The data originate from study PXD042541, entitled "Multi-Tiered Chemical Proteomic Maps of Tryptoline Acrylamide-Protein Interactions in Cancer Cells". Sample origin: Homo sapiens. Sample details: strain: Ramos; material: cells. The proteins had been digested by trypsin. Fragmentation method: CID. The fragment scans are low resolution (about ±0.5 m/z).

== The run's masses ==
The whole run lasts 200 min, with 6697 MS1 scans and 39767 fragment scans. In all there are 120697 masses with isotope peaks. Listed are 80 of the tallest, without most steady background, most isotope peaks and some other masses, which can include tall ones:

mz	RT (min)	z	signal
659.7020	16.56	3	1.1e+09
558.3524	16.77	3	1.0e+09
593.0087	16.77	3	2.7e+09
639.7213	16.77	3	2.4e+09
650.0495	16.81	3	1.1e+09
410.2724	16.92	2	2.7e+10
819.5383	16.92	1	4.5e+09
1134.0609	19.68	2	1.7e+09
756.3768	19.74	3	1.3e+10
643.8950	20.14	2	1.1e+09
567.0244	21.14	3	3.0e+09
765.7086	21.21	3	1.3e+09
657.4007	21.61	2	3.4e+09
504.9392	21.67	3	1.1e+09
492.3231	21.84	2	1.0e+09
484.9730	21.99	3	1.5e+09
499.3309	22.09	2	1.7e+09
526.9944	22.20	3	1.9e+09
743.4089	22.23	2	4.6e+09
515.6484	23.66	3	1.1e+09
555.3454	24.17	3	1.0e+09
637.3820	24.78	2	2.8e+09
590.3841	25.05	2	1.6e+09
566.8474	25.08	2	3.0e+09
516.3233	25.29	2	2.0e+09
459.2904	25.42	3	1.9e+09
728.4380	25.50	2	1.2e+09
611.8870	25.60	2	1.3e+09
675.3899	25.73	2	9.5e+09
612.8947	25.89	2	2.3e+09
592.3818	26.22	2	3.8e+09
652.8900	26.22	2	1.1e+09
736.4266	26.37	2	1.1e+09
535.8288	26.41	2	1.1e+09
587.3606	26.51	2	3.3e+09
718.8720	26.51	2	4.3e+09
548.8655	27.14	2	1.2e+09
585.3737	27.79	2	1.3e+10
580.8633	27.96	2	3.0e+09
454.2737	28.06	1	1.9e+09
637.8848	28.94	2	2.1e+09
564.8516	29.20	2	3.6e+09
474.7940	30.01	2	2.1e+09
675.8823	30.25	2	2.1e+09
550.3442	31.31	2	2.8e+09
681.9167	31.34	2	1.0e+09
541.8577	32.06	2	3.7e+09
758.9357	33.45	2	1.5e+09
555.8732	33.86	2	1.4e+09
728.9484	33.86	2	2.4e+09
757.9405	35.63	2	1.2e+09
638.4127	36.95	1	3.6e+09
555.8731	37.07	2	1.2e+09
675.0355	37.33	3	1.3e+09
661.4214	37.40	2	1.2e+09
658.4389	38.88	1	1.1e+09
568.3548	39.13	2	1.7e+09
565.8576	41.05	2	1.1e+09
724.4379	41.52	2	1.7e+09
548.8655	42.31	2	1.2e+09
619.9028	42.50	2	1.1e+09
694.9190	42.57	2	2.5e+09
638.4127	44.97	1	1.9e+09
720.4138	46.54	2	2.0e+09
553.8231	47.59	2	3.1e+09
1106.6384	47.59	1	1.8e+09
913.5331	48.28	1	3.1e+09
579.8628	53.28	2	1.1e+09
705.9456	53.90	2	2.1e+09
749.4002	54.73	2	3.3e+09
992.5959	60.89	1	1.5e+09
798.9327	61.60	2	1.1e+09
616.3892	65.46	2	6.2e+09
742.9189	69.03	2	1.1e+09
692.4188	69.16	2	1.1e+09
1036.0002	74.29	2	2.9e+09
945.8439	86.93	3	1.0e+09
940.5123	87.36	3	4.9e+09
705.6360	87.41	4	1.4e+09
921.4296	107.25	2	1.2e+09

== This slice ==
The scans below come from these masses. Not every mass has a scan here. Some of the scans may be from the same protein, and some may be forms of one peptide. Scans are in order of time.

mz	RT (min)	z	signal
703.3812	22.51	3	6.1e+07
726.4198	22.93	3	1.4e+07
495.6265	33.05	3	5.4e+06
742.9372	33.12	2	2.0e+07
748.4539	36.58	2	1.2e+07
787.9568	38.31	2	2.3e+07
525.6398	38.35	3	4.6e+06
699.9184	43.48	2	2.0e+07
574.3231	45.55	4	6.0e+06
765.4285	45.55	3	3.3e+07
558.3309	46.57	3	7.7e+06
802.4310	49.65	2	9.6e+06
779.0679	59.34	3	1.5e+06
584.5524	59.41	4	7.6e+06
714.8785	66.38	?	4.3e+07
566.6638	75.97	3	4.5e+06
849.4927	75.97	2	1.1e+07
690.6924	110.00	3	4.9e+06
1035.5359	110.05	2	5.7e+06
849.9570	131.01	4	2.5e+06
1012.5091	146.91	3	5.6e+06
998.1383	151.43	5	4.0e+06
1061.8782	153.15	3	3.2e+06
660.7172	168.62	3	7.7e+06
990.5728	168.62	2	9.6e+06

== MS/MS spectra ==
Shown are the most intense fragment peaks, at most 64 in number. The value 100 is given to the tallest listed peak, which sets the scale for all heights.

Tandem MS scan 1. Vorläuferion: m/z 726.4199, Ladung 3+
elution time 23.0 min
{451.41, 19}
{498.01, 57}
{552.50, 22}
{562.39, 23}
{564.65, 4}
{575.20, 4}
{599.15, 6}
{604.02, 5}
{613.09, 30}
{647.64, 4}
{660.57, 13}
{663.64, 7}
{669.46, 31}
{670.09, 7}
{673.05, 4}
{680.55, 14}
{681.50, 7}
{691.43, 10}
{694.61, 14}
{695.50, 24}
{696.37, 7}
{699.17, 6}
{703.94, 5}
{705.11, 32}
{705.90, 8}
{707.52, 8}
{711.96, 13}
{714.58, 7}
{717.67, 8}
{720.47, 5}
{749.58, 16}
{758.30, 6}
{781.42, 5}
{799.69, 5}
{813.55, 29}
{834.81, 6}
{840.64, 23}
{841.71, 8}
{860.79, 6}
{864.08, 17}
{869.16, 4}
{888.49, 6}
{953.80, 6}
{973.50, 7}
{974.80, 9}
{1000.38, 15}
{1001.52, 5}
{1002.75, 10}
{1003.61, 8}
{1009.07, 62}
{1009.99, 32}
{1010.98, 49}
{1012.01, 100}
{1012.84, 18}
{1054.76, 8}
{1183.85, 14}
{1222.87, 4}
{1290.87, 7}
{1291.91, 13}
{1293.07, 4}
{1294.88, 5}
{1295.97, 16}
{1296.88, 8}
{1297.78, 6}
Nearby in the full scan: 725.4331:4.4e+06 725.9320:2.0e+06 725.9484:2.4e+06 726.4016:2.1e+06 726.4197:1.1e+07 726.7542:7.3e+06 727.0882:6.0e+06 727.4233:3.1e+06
Labelled peaks:
498.01 b4^2
669.46 b7^2
613.09 b6^2
813.55 b9^2
840.64 y4
562.39 b5^2
552.50 y2
451.41 y1
864.08 b10^2
749.58 b8^2
680.55 y3
1183.85 y7
660.57 b7-H2O^2
711.96 y10-H2O^2
1054.76 y6
841.71 y4 iso1
681.50 y3 iso1
Peptide: [+304.2071]-K[+304.2071]AADETLC[+57.0215]QTK[+304.2071] [99%]

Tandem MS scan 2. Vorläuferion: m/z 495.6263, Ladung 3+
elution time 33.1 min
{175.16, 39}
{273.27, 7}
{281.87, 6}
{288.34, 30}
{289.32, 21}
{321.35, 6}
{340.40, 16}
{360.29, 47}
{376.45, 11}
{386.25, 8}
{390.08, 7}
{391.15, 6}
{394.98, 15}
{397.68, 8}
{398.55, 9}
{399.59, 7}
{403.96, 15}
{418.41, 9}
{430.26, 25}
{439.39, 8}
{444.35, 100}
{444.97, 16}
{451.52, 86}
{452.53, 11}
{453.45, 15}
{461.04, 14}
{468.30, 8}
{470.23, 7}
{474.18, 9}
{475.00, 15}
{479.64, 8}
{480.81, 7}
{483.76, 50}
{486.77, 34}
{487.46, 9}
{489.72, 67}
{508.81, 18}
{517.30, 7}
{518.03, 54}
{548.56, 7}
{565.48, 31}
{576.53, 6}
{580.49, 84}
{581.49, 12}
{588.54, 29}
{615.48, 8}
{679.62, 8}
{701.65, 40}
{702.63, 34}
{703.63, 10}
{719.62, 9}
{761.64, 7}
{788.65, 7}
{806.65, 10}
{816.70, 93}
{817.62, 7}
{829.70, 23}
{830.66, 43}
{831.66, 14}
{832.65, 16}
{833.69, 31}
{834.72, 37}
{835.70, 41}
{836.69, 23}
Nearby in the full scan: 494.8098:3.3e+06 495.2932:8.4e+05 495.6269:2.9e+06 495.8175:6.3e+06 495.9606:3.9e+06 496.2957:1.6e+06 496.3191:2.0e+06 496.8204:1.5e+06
Labelled peaks:
444.35 b6-H2O^2
451.52 y1
580.49 y2
489.72 parent-H2O^3
518.03 b7^2
360.29 b4^2
565.48 b2
340.40 y3^2
394.98 b5-H2O^2
453.45 b6^2
461.04 y6^2
581.49 y2 iso1
452.53 y1 iso1
806.65 b5 or y5-NH3
418.41 b1
719.62 b4
679.62 y3
Peptide: [+304.2071]-LM[+15.9949]PGSVEK[+304.2071] [98%]

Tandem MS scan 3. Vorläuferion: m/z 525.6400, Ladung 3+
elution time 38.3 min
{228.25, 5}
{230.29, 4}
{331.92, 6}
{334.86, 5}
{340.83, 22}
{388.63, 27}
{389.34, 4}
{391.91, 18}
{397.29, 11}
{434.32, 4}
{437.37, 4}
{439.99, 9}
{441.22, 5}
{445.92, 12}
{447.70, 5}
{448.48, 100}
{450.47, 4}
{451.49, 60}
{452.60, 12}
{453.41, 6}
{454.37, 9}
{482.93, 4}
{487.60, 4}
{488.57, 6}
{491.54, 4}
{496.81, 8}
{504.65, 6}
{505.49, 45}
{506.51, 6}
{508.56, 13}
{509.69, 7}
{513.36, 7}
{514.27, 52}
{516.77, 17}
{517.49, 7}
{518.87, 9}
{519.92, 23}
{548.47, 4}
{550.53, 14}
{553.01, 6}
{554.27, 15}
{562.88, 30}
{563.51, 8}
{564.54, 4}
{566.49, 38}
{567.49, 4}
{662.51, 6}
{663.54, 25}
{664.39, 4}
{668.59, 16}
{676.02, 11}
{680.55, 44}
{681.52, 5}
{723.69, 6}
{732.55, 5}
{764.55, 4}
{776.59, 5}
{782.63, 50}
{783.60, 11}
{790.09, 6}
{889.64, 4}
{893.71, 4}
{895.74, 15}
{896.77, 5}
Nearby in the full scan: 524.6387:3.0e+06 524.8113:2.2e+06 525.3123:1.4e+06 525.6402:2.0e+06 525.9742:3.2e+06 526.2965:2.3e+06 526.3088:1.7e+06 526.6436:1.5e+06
Labelled peaks:
448.48 b5^2
451.49 y1
782.63 b4
505.49 b2 or b6^2
680.55 y3
566.49 y2
562.88 b7^2
388.63 y4-H2O^2
663.54 y3-NH3
519.92 parent-H2O^3
340.83 y3^2
391.91 b4^2
668.59 b3
895.74 b5
452.60 y1 iso1
397.29 y4^2
783.60 b4 iso1
454.37 y5^2
662.51 y3-H2O
681.52 y3 iso1
896.77 b5 iso1
567.49 y2 iso1
889.64 y5-H2O
764.55 b4-H2O
664.39 y3-NH3 iso1
548.47 y2-H2O
Peptide: [+304.2071]-TVYNLNDK[+304.2071] [99%]

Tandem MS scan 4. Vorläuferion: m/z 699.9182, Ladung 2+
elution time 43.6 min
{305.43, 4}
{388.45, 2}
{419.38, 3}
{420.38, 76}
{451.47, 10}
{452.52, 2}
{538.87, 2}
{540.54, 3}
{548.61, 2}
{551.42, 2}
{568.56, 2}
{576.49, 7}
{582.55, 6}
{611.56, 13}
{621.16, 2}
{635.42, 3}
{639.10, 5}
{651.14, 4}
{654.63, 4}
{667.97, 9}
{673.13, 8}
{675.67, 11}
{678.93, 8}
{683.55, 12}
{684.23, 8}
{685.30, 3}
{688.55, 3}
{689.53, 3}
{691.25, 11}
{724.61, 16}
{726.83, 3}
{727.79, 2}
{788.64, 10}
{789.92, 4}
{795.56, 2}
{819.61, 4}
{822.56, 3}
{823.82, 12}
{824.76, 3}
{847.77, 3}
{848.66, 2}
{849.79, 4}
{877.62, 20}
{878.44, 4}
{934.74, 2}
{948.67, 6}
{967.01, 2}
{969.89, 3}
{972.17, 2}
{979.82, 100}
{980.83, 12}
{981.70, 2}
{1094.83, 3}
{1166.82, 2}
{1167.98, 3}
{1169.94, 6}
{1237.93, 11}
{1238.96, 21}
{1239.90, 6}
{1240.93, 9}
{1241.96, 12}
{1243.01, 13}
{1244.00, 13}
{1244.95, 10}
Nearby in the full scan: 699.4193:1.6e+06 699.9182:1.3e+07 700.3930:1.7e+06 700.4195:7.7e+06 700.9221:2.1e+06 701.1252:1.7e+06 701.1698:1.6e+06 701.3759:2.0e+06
Labelled peaks:
979.82 y6
420.38 b1
724.61 y3
611.56 y2
980.83 y6 iso1
823.82 y4
691.25 parent-H2O^2
675.67 b4
451.47 y1
788.64 b5
576.49 b3
948.67 b6
824.76 y4 iso1
548.61 a3
452.52 y1 iso1
Peptide: [+304.2071]-N[+0.9840]GVVLC[+57.0215]K[+304.2071] [95%]

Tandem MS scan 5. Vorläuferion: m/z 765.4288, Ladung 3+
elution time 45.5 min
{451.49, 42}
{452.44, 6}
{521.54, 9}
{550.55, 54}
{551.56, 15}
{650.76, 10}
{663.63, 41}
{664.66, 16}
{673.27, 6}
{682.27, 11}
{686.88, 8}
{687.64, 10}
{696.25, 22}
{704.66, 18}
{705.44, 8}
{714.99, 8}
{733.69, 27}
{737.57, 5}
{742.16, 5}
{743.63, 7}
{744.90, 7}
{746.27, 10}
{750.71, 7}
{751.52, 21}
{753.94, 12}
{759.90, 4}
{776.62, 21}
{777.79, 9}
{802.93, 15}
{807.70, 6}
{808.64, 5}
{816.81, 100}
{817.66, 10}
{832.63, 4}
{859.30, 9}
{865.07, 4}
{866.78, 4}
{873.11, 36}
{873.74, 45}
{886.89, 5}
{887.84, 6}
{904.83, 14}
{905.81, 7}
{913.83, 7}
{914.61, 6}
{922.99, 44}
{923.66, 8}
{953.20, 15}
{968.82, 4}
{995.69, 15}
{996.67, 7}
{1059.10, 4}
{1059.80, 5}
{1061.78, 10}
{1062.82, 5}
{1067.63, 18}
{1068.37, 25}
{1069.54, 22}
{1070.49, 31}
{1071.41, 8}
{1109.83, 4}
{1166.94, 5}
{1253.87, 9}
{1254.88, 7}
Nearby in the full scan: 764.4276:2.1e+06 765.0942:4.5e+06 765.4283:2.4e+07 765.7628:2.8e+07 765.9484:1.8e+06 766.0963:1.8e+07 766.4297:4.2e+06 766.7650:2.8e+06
Labelled peaks:
816.81 b12^2
550.55 y2
451.49 y1
663.63 y3
873.11 b13^2
696.25 b10^2
776.62 y4
664.66 y3 iso1
995.69 b6
551.56 y2 iso1
904.83 y5
650.76 y9^2
521.54 y6^2
777.79 y4 iso1
1253.87 b9
714.99 y10^2
1254.88 b9 iso1
905.81 y5 iso1
996.67 b6 iso1
452.44 y1 iso1
737.57 a4
1109.83 b7
Peptide: [+304.2071]-TVEMTENGSHQLIVK[+304.2071] [99%]

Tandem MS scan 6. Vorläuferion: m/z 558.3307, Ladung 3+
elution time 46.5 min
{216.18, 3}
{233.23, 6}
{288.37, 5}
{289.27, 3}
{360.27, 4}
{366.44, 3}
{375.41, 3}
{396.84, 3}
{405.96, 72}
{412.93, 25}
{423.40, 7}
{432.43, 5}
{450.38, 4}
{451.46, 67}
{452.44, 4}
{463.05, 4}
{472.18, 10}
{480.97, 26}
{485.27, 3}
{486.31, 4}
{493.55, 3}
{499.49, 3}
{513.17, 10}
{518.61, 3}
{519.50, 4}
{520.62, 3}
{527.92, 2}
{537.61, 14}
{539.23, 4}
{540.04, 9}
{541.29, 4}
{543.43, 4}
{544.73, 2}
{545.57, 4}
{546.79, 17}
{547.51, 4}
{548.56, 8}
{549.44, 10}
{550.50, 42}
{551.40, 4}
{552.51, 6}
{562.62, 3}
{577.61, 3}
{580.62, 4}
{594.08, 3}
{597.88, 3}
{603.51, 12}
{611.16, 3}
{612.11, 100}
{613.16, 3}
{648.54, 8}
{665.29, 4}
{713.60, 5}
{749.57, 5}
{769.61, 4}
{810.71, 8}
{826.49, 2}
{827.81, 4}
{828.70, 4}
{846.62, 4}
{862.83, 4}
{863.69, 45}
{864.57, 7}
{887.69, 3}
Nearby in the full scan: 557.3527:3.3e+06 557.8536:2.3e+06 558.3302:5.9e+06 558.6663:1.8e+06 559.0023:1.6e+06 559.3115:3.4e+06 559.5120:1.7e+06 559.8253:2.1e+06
Labelled peaks:
612.11 b8^2
405.96 y4^2
451.46 y1
863.69 b5
550.50 y2
480.97 b6^2
513.17 y6^2
472.18 b6-H2O^2
810.71 y4
648.54 b3
864.57 b5 iso1
749.57 b4
713.60 y3
452.44 y1 iso1
551.40 y2 iso1
519.50 b2
463.05 y5^2
Peptide: [+304.2071]-TLETNPYVK[+304.2071] [99%]

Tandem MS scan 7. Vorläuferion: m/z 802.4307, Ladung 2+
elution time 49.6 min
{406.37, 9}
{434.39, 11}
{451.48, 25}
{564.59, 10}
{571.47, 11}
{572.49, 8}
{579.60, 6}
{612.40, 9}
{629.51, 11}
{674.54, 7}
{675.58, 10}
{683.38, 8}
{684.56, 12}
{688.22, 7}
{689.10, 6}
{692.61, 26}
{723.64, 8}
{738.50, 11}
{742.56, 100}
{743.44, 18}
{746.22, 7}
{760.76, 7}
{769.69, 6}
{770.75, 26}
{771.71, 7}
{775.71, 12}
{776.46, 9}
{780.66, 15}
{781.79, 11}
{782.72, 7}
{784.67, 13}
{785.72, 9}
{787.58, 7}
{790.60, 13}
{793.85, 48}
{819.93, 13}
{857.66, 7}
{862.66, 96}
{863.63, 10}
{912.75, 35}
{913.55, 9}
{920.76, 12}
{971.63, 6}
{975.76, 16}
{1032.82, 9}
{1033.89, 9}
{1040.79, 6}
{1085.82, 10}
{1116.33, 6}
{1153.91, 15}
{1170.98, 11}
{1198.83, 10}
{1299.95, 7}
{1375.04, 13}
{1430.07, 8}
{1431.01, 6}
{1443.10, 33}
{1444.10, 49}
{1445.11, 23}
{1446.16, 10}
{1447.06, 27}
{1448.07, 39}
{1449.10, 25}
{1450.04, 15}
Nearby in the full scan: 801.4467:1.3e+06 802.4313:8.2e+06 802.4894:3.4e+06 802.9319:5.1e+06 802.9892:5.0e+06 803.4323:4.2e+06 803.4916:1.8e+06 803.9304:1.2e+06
Labelled peaks:
742.56 y6
862.66 b5
793.85 parent-H2O^2
743.44 y6 iso1
975.76 b6
629.51 y5
1085.82 y9
863.63 b5 iso1
1198.83 y10
1032.82 b7
612.40 y5-NH3
406.37 b1
1430.07 b10
857.66 y7
1431.01 b10 iso1
971.63 y8
Peptide: [+304.2071]-TLNNDLGPNWR [99%]

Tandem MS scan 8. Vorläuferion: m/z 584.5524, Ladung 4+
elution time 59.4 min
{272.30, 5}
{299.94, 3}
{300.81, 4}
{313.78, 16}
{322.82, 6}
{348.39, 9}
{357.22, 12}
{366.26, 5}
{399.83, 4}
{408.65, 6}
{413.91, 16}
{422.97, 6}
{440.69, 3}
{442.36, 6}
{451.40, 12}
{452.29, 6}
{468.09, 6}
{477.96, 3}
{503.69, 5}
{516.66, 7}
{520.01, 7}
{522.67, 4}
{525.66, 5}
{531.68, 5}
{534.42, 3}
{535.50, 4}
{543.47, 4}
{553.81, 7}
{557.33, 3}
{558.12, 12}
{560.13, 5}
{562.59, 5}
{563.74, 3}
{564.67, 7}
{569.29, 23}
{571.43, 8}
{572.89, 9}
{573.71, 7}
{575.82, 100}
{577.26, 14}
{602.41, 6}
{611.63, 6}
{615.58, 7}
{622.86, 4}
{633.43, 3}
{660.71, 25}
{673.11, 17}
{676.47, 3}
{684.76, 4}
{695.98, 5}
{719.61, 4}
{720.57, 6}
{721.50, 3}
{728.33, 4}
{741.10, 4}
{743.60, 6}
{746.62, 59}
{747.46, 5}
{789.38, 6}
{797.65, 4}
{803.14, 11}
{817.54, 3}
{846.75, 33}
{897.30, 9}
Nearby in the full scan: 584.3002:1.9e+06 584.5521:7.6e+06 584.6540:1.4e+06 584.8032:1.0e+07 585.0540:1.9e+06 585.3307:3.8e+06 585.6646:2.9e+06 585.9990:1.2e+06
Labelled peaks:
746.62 y9^2
846.75 y11^2
673.11 y8^2
558.12 y6^2
451.40 y1
803.14 y10^2
897.30 y12^2
442.36 b1
543.47 b2
Peptide: [+304.2071]-HTTSIFDDFSHYEK[+304.2071] [99%]

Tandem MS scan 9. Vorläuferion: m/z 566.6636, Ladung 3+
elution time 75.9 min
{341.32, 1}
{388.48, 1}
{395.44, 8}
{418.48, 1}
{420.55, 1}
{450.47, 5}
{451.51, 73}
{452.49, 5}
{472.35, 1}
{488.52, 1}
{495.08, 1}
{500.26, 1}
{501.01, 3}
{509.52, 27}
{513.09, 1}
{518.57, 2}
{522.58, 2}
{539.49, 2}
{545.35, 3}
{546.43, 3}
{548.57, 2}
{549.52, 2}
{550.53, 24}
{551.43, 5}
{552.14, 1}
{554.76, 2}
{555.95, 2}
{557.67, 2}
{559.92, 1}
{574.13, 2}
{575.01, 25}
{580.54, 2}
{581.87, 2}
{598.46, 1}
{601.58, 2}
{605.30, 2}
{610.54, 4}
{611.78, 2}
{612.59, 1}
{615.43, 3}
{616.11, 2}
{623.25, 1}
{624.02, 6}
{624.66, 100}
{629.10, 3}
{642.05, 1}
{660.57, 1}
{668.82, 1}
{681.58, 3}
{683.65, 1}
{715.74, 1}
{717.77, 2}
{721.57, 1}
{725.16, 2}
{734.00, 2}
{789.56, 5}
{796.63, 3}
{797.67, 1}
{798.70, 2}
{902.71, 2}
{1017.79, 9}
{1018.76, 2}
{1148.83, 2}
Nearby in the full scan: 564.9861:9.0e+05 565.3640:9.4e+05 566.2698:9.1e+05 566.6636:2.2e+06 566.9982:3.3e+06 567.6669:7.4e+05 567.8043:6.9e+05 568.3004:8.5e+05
Labelled peaks:
624.66 b8^2
451.51 y1
509.52 b6^2
575.01 b7^2
550.53 y2
1017.79 b6
395.44 b4^2
452.49 y1 iso1
789.56 b4
551.43 y2 iso1
681.58 y3
796.63 y4
546.43 b2
615.43 b8-H2O^2
1148.83 b7
1018.76 b6 iso1
797.67 y4 iso1
Peptide: [+304.2071]-LQNELDMVK[+304.2071] [99%]

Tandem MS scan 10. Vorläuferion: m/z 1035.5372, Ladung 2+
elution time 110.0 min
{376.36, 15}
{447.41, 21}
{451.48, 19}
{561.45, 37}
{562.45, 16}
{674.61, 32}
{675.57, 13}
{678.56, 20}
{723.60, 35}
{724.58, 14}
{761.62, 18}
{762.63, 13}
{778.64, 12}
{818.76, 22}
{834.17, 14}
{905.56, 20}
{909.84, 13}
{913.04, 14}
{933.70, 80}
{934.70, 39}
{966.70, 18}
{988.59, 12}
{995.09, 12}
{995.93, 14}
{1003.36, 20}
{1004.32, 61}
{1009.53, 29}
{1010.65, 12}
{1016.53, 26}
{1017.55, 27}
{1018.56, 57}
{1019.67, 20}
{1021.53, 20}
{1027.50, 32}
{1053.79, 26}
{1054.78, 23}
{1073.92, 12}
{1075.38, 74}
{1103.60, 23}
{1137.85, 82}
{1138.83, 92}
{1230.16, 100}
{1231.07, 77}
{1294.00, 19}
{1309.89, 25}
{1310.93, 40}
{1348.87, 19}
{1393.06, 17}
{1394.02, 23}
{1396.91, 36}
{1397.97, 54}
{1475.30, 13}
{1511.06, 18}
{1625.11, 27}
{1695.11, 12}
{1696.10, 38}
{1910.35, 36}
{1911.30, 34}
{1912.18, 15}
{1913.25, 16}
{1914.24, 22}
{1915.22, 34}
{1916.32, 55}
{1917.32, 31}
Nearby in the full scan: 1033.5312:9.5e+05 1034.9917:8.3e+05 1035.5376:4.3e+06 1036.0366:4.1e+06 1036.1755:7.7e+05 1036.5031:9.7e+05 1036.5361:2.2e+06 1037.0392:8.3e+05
Labelled peaks:
1137.85 y9
933.70 b7
934.70 b7 iso1
561.45 b3
1396.91 y12
674.61 b4
1027.50 parent-NH3^2
1309.89 y11
818.76 b6
447.41 b2
678.56 y5
905.56 a7
1294.00 b10
761.62 b5
1393.06 b11
562.45 b3 iso1
376.36 b1
675.57 b4 iso1
1695.11 y15
Peptide: [+304.2071]-AANLSGDC[+57.0215]SLVNEIFR [99%]

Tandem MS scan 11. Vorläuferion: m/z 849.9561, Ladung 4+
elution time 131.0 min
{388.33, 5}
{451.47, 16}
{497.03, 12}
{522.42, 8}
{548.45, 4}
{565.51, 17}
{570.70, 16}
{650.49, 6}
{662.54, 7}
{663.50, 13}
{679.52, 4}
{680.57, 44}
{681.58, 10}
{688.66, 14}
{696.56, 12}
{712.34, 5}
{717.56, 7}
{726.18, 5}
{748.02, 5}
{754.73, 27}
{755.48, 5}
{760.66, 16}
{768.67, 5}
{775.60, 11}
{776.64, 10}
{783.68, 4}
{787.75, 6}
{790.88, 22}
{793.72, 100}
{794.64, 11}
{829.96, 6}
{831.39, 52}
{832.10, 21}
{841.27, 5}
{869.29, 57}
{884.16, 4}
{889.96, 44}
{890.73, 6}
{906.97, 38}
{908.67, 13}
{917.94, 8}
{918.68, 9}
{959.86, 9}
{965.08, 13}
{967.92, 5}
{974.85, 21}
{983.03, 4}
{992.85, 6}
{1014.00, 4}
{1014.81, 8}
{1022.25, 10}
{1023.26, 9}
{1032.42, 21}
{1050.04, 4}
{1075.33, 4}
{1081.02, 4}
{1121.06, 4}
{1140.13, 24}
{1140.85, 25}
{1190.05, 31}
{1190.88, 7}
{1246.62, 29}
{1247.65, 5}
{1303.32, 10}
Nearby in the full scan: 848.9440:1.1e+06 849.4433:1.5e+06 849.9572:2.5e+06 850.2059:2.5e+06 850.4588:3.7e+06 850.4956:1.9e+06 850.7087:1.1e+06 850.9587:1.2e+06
Labelled peaks:
793.72 y4
869.29 y21^3
680.57 y3
1190.05 b19^2
1246.62 b20^2
1140.13 b18^2
974.85 b15^2
1032.42 b16^2
565.51 y2
570.70 b7^2
451.47 y1
663.50 y3-NH3
696.56 b3
775.60 b4-H2O or y4-H2O
794.64 y4 iso1
681.58 y3 iso1
917.94 b14^2
662.54 y3-H2O
548.45 y2-NH3
Peptide: [+304.2071]-DYIPQAFPGGHSM[+15.9949]ILDSEVLLIDNK[+304.2071] [99%]

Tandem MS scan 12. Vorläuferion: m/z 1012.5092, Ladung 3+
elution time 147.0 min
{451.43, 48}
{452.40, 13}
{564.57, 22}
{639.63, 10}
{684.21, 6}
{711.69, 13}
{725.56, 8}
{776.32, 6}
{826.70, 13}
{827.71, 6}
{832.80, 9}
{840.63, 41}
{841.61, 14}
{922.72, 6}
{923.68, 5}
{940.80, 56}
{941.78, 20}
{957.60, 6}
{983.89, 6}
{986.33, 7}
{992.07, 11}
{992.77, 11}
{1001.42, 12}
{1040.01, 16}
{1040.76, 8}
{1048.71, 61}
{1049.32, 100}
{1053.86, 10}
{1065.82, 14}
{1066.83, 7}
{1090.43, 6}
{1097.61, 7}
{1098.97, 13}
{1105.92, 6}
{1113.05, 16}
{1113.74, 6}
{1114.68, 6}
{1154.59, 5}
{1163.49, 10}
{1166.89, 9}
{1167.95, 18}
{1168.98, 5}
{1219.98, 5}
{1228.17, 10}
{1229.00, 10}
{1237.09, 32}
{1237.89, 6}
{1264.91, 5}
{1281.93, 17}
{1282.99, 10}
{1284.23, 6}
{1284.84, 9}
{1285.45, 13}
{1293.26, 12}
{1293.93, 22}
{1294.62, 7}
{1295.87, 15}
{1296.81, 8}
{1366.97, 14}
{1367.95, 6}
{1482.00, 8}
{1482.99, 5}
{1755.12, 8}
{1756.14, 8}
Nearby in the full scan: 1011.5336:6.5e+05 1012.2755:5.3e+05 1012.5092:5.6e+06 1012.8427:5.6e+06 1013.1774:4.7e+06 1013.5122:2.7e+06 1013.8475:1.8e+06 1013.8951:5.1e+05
Labelled peaks:
1048.71 b15^2
940.80 y5
451.43 y1
840.63 b4
564.57 y2
941.78 y5 iso1
1167.95 y7
1281.93 y8
1295.87 b8
1065.82 b6
841.61 b4 iso1
1366.97 b9
826.70 y4
711.69 y3
1098.97 y16^2
992.07 b14^2
1163.49 b17^2
1282.99 y8 iso1
1053.86 y6
1166.89 b7
1755.12 b12
1756.14 b12 iso1
1482.00 b10
725.56 b3
1296.81 b8 iso1
986.33 y14^2
1066.83 b6 iso1
1367.95 b9 iso1
922.72 y5-H2O
827.71 y4 iso1
1105.92 b16^2
1482.99 b10 iso1
1168.98 y7 iso1
1264.91 y8-NH3
Peptide: [+304.2071]-FC[+57.0215]LDPQTEADC[+57.0215]INNINDFLK[+304.2071] [99%]

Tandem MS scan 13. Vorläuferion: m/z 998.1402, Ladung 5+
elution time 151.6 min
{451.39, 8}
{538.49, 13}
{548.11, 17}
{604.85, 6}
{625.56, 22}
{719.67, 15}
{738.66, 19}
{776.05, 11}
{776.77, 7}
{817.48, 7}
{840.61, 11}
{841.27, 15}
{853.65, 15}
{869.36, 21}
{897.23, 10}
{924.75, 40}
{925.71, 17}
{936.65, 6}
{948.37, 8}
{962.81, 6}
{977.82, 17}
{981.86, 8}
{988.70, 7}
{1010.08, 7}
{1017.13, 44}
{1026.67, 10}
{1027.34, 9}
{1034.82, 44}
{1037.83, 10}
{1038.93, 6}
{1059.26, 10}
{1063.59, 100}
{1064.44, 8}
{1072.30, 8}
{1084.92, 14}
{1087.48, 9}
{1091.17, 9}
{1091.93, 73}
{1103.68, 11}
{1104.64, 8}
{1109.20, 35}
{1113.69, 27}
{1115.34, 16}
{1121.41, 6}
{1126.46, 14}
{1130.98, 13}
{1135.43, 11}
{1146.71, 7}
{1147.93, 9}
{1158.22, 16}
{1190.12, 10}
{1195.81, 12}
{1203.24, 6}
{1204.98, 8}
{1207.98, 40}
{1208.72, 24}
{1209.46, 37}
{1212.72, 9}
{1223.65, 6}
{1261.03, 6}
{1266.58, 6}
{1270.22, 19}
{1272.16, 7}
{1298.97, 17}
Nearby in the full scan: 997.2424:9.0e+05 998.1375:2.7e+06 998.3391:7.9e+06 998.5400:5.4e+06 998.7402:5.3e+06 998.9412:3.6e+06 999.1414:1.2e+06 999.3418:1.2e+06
Labelled peaks:
1207.98 b5
924.75 y6
625.56 y3
869.36 b10^2
738.66 y4
548.11 b4^2
925.71 y6 iso1
1115.34 b20^3
719.67 b7^2
853.65 y5
538.49 y2
1103.68 y23^3 or y14^2
840.61 b9^2
776.05 b8^2
1037.83 y7
1026.67 b12^2
1091.17 b13^2
1147.93 b14^2
451.39 y1
817.48 y16^3
1146.71 y24^3
936.65 y19^3
1038.93 y7 iso1
962.81 b3-NH3
Peptide: [+304.2071]-K[+304.2071]IEDLTELEGWEELEDNEK[+304.2071]EQITQHIADLSSK[+304.2071] [99%]

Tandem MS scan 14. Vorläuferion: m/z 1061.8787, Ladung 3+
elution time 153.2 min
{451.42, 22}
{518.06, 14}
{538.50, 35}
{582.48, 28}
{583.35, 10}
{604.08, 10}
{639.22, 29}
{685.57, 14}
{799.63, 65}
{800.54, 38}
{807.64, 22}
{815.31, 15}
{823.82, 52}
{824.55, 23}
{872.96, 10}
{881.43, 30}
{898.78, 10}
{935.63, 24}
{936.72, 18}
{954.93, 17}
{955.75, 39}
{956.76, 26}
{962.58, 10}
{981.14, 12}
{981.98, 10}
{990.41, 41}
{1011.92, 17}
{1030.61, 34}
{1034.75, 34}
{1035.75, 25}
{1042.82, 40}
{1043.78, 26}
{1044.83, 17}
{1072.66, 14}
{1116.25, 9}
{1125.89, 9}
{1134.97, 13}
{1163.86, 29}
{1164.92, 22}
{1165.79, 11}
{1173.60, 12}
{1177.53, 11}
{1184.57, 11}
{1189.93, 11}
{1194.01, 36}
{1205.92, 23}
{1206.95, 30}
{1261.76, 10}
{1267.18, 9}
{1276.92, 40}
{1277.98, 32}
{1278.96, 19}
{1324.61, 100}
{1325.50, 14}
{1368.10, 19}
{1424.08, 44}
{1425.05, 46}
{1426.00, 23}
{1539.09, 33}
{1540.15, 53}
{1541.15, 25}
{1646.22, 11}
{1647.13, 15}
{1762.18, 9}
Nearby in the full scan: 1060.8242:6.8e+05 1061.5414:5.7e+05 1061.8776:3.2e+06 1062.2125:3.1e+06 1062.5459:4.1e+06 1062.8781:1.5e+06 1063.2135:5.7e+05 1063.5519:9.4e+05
Labelled peaks:
799.63 y4
823.82 y12^2
1425.05 b10 iso1
1424.08 b10
990.41 b15^2
1276.92 b9
1042.82 y7
955.75 y6
800.54 y4 iso1
538.50 y2
1034.75 b7
1539.09 b11
1277.98 b9 iso1
881.43 y13^2
1163.86 b8
639.22 b9^2
1043.78 y7 iso1
956.76 y6 iso1
1035.75 b7 iso1
935.63 b6
1205.92 y8
451.42 y1
807.64 b5
1164.92 b8 iso1
936.72 b6 iso1
954.93 y14^2
685.57 y3
1134.97 b18-H2O^2
898.78 y5
1116.25 y17-H2O^2
Peptide: [+304.2071]-GC[+57.0215]ATLQVEIFDPDDLYSGVNFSK[+304.2071] [99%]

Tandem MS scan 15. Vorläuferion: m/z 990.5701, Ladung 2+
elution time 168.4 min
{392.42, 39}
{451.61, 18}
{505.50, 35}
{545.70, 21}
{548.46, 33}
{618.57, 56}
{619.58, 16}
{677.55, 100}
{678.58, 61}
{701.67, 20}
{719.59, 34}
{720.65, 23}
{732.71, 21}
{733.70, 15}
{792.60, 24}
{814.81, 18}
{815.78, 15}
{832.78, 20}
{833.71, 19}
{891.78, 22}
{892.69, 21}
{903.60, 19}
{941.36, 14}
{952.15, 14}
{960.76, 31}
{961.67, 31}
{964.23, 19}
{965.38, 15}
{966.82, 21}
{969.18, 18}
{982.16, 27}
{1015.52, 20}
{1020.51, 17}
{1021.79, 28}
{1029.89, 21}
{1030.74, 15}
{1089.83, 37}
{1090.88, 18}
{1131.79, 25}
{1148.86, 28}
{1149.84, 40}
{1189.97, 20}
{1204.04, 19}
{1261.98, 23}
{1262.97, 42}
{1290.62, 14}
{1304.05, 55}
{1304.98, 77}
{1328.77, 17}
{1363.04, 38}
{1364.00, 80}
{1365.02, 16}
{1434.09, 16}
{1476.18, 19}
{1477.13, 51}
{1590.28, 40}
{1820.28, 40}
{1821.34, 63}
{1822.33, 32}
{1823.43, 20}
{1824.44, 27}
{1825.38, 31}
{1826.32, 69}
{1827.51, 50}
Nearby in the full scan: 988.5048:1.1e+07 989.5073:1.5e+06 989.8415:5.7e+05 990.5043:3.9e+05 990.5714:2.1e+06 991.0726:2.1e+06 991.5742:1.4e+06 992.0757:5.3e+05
Labelled peaks:
677.55 y5
618.57 b3
392.42 b1
1363.04 y11
1089.83 b7
505.50 b2
719.59 b4
548.46 y4
960.76 b6
1148.86 y9
1131.79 y9-NH3
792.60 y6
1261.98 y10
891.78 y7
701.67 b4-H2O
832.78 b5
1090.88 b7 iso1
814.81 b5-H2O
619.58 b3 iso1
Peptide: [+304.2071]-SLLTIQEVDEFLLR [99%]

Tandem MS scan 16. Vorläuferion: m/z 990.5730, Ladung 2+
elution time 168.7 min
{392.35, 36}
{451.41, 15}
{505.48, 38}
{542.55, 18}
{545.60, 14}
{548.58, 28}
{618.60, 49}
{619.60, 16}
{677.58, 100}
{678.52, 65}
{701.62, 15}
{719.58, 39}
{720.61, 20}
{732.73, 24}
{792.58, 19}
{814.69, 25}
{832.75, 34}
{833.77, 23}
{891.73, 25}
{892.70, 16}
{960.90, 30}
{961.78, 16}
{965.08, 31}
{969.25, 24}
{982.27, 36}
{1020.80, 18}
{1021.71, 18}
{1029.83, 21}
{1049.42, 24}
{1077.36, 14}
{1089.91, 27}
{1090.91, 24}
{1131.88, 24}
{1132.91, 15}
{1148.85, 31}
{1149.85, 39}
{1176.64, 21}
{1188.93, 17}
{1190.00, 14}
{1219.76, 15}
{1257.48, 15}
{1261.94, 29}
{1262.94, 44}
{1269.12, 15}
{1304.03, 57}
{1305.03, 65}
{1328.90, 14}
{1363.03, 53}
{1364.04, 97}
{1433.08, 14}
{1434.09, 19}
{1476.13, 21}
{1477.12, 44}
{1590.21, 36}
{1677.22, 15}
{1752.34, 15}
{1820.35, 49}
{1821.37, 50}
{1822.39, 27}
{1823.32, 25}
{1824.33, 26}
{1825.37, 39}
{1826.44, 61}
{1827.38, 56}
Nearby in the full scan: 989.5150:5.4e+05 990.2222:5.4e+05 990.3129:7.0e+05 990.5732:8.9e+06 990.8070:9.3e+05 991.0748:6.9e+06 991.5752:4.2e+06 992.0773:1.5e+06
The same precursor as scan 15 and at about the same time. Shared peaks include that scan's b7, y4, y5, y6, y7, y9, y10 and y11.
Labelled peaks:
677.58 y5
1304.03 b9
1363.03 y11
618.60 b3
719.58 b4
505.48 b2
392.35 b1
832.75 b5
1148.85 y9
960.90 b6
1261.94 y10
548.58 y4
1089.91 b7
814.69 b5-H2O
891.73 y7
833.77 b5 iso1
1476.13 y12
720.61 b4 iso1
792.58 y6
1020.80 y8
1188.93 b8
619.60 b3 iso1
961.78 b6 iso1
892.70 y7 iso1
701.62 b4-H2O
1190.00 b8 iso1
1433.08 b10
Peptide: [+304.2071]-SLLTIQEVDEFLLR [99%]

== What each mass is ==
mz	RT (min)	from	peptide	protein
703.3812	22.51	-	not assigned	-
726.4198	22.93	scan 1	[+304.2071]-K[+304.2071]AADETLC[+57.0215]QTK[+304.2071]	LIG3
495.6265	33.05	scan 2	[+304.2071]-LM[+15.9949]PGSVEK[+304.2071]	ARHGEF6
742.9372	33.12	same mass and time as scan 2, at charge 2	[+304.2071]-LM[+15.9949]PGSVEK[+304.2071]	ARHGEF6
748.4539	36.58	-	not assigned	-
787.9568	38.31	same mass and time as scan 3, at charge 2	[+304.2071]-TVYNLNDK[+304.2071]	LIG3
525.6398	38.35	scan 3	[+304.2071]-TVYNLNDK[+304.2071]	LIG3
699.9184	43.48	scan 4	[+304.2071]-N[+0.9840]GVVLC[+57.0215]K[+304.2071]	ARHGEF6
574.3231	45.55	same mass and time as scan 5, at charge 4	[+304.2071]-TVEMTENGSHQLIVK[+304.2071]	ARHGEF6
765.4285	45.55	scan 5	[+304.2071]-TVEMTENGSHQLIVK[+304.2071]	ARHGEF6
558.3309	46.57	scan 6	[+304.2071]-TLETNPYVK[+304.2071]	ATP23
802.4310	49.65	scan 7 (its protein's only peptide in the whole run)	[+304.2071]-TLNNDLGPNWR	COQ8A (rests on one peptide)
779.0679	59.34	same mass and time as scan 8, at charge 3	[+304.2071]-HTTSIFDDFSHYEK[+304.2071]	YTHDF2
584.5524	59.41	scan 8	[+304.2071]-HTTSIFDDFSHYEK[+304.2071]	YTHDF2
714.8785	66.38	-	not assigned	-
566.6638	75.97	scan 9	[+304.2071]-LQNELDMVK[+304.2071]	LIG3
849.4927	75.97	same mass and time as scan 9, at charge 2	[+304.2071]-LQNELDMVK[+304.2071]	LIG3
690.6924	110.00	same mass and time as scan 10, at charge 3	[+304.2071]-AANLSGDC[+57.0215]SLVNEIFR	ATP23
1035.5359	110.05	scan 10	[+304.2071]-AANLSGDC[+57.0215]SLVNEIFR	ATP23
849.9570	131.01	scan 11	[+304.2071]-DYIPQAFPGGHSM[+15.9949]ILDSEVLLIDNK[+304.2071]	LIG3
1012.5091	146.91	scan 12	[+304.2071]-FC[+57.0215]LDPQTEADC[+57.0215]INNINDFLK[+304.2071]	ARHGEF6
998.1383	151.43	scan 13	[+304.2071]-K[+304.2071]IEDLTELEGWEELEDNEK[+304.2071]EQITQHIADLSSK[+304.2071]	LIG3
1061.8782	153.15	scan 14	[+304.2071]-GC[+57.0215]ATLQVEIFDPDDLYSGVNFSK[+304.2071]	ARHGEF6
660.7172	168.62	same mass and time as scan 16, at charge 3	[+304.2071]-SLLTIQEVDEFLLR	LIG3
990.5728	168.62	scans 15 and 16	[+304.2071]-SLLTIQEVDEFLLR	LIG3

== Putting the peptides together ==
- Scans 1, 3, 9, 11, 13, 15 and 16: 6 peptides of DNA ligase 3 (LIG3, P49916). These scans cover residues 156-187, 317-324, 370-383, 543-567, 741-749 and 922-932 of its 1009 residues.
- Scans 2, 4, 5, 12 and 14: 5 peptides of Rho guanine nucleotide exchange factor 6 (ARHGEF6, Q15052). These scans cover residues 37-43, 48-98 and 152-166 of its 776 residues.
- Scans 6 and 10: 2 peptides of Mitochondrial inner membrane protease ATP23 homolog (ATP23, Q9Y6H3). These scans cover residues 59-67 and 154-169 of its 246 residues.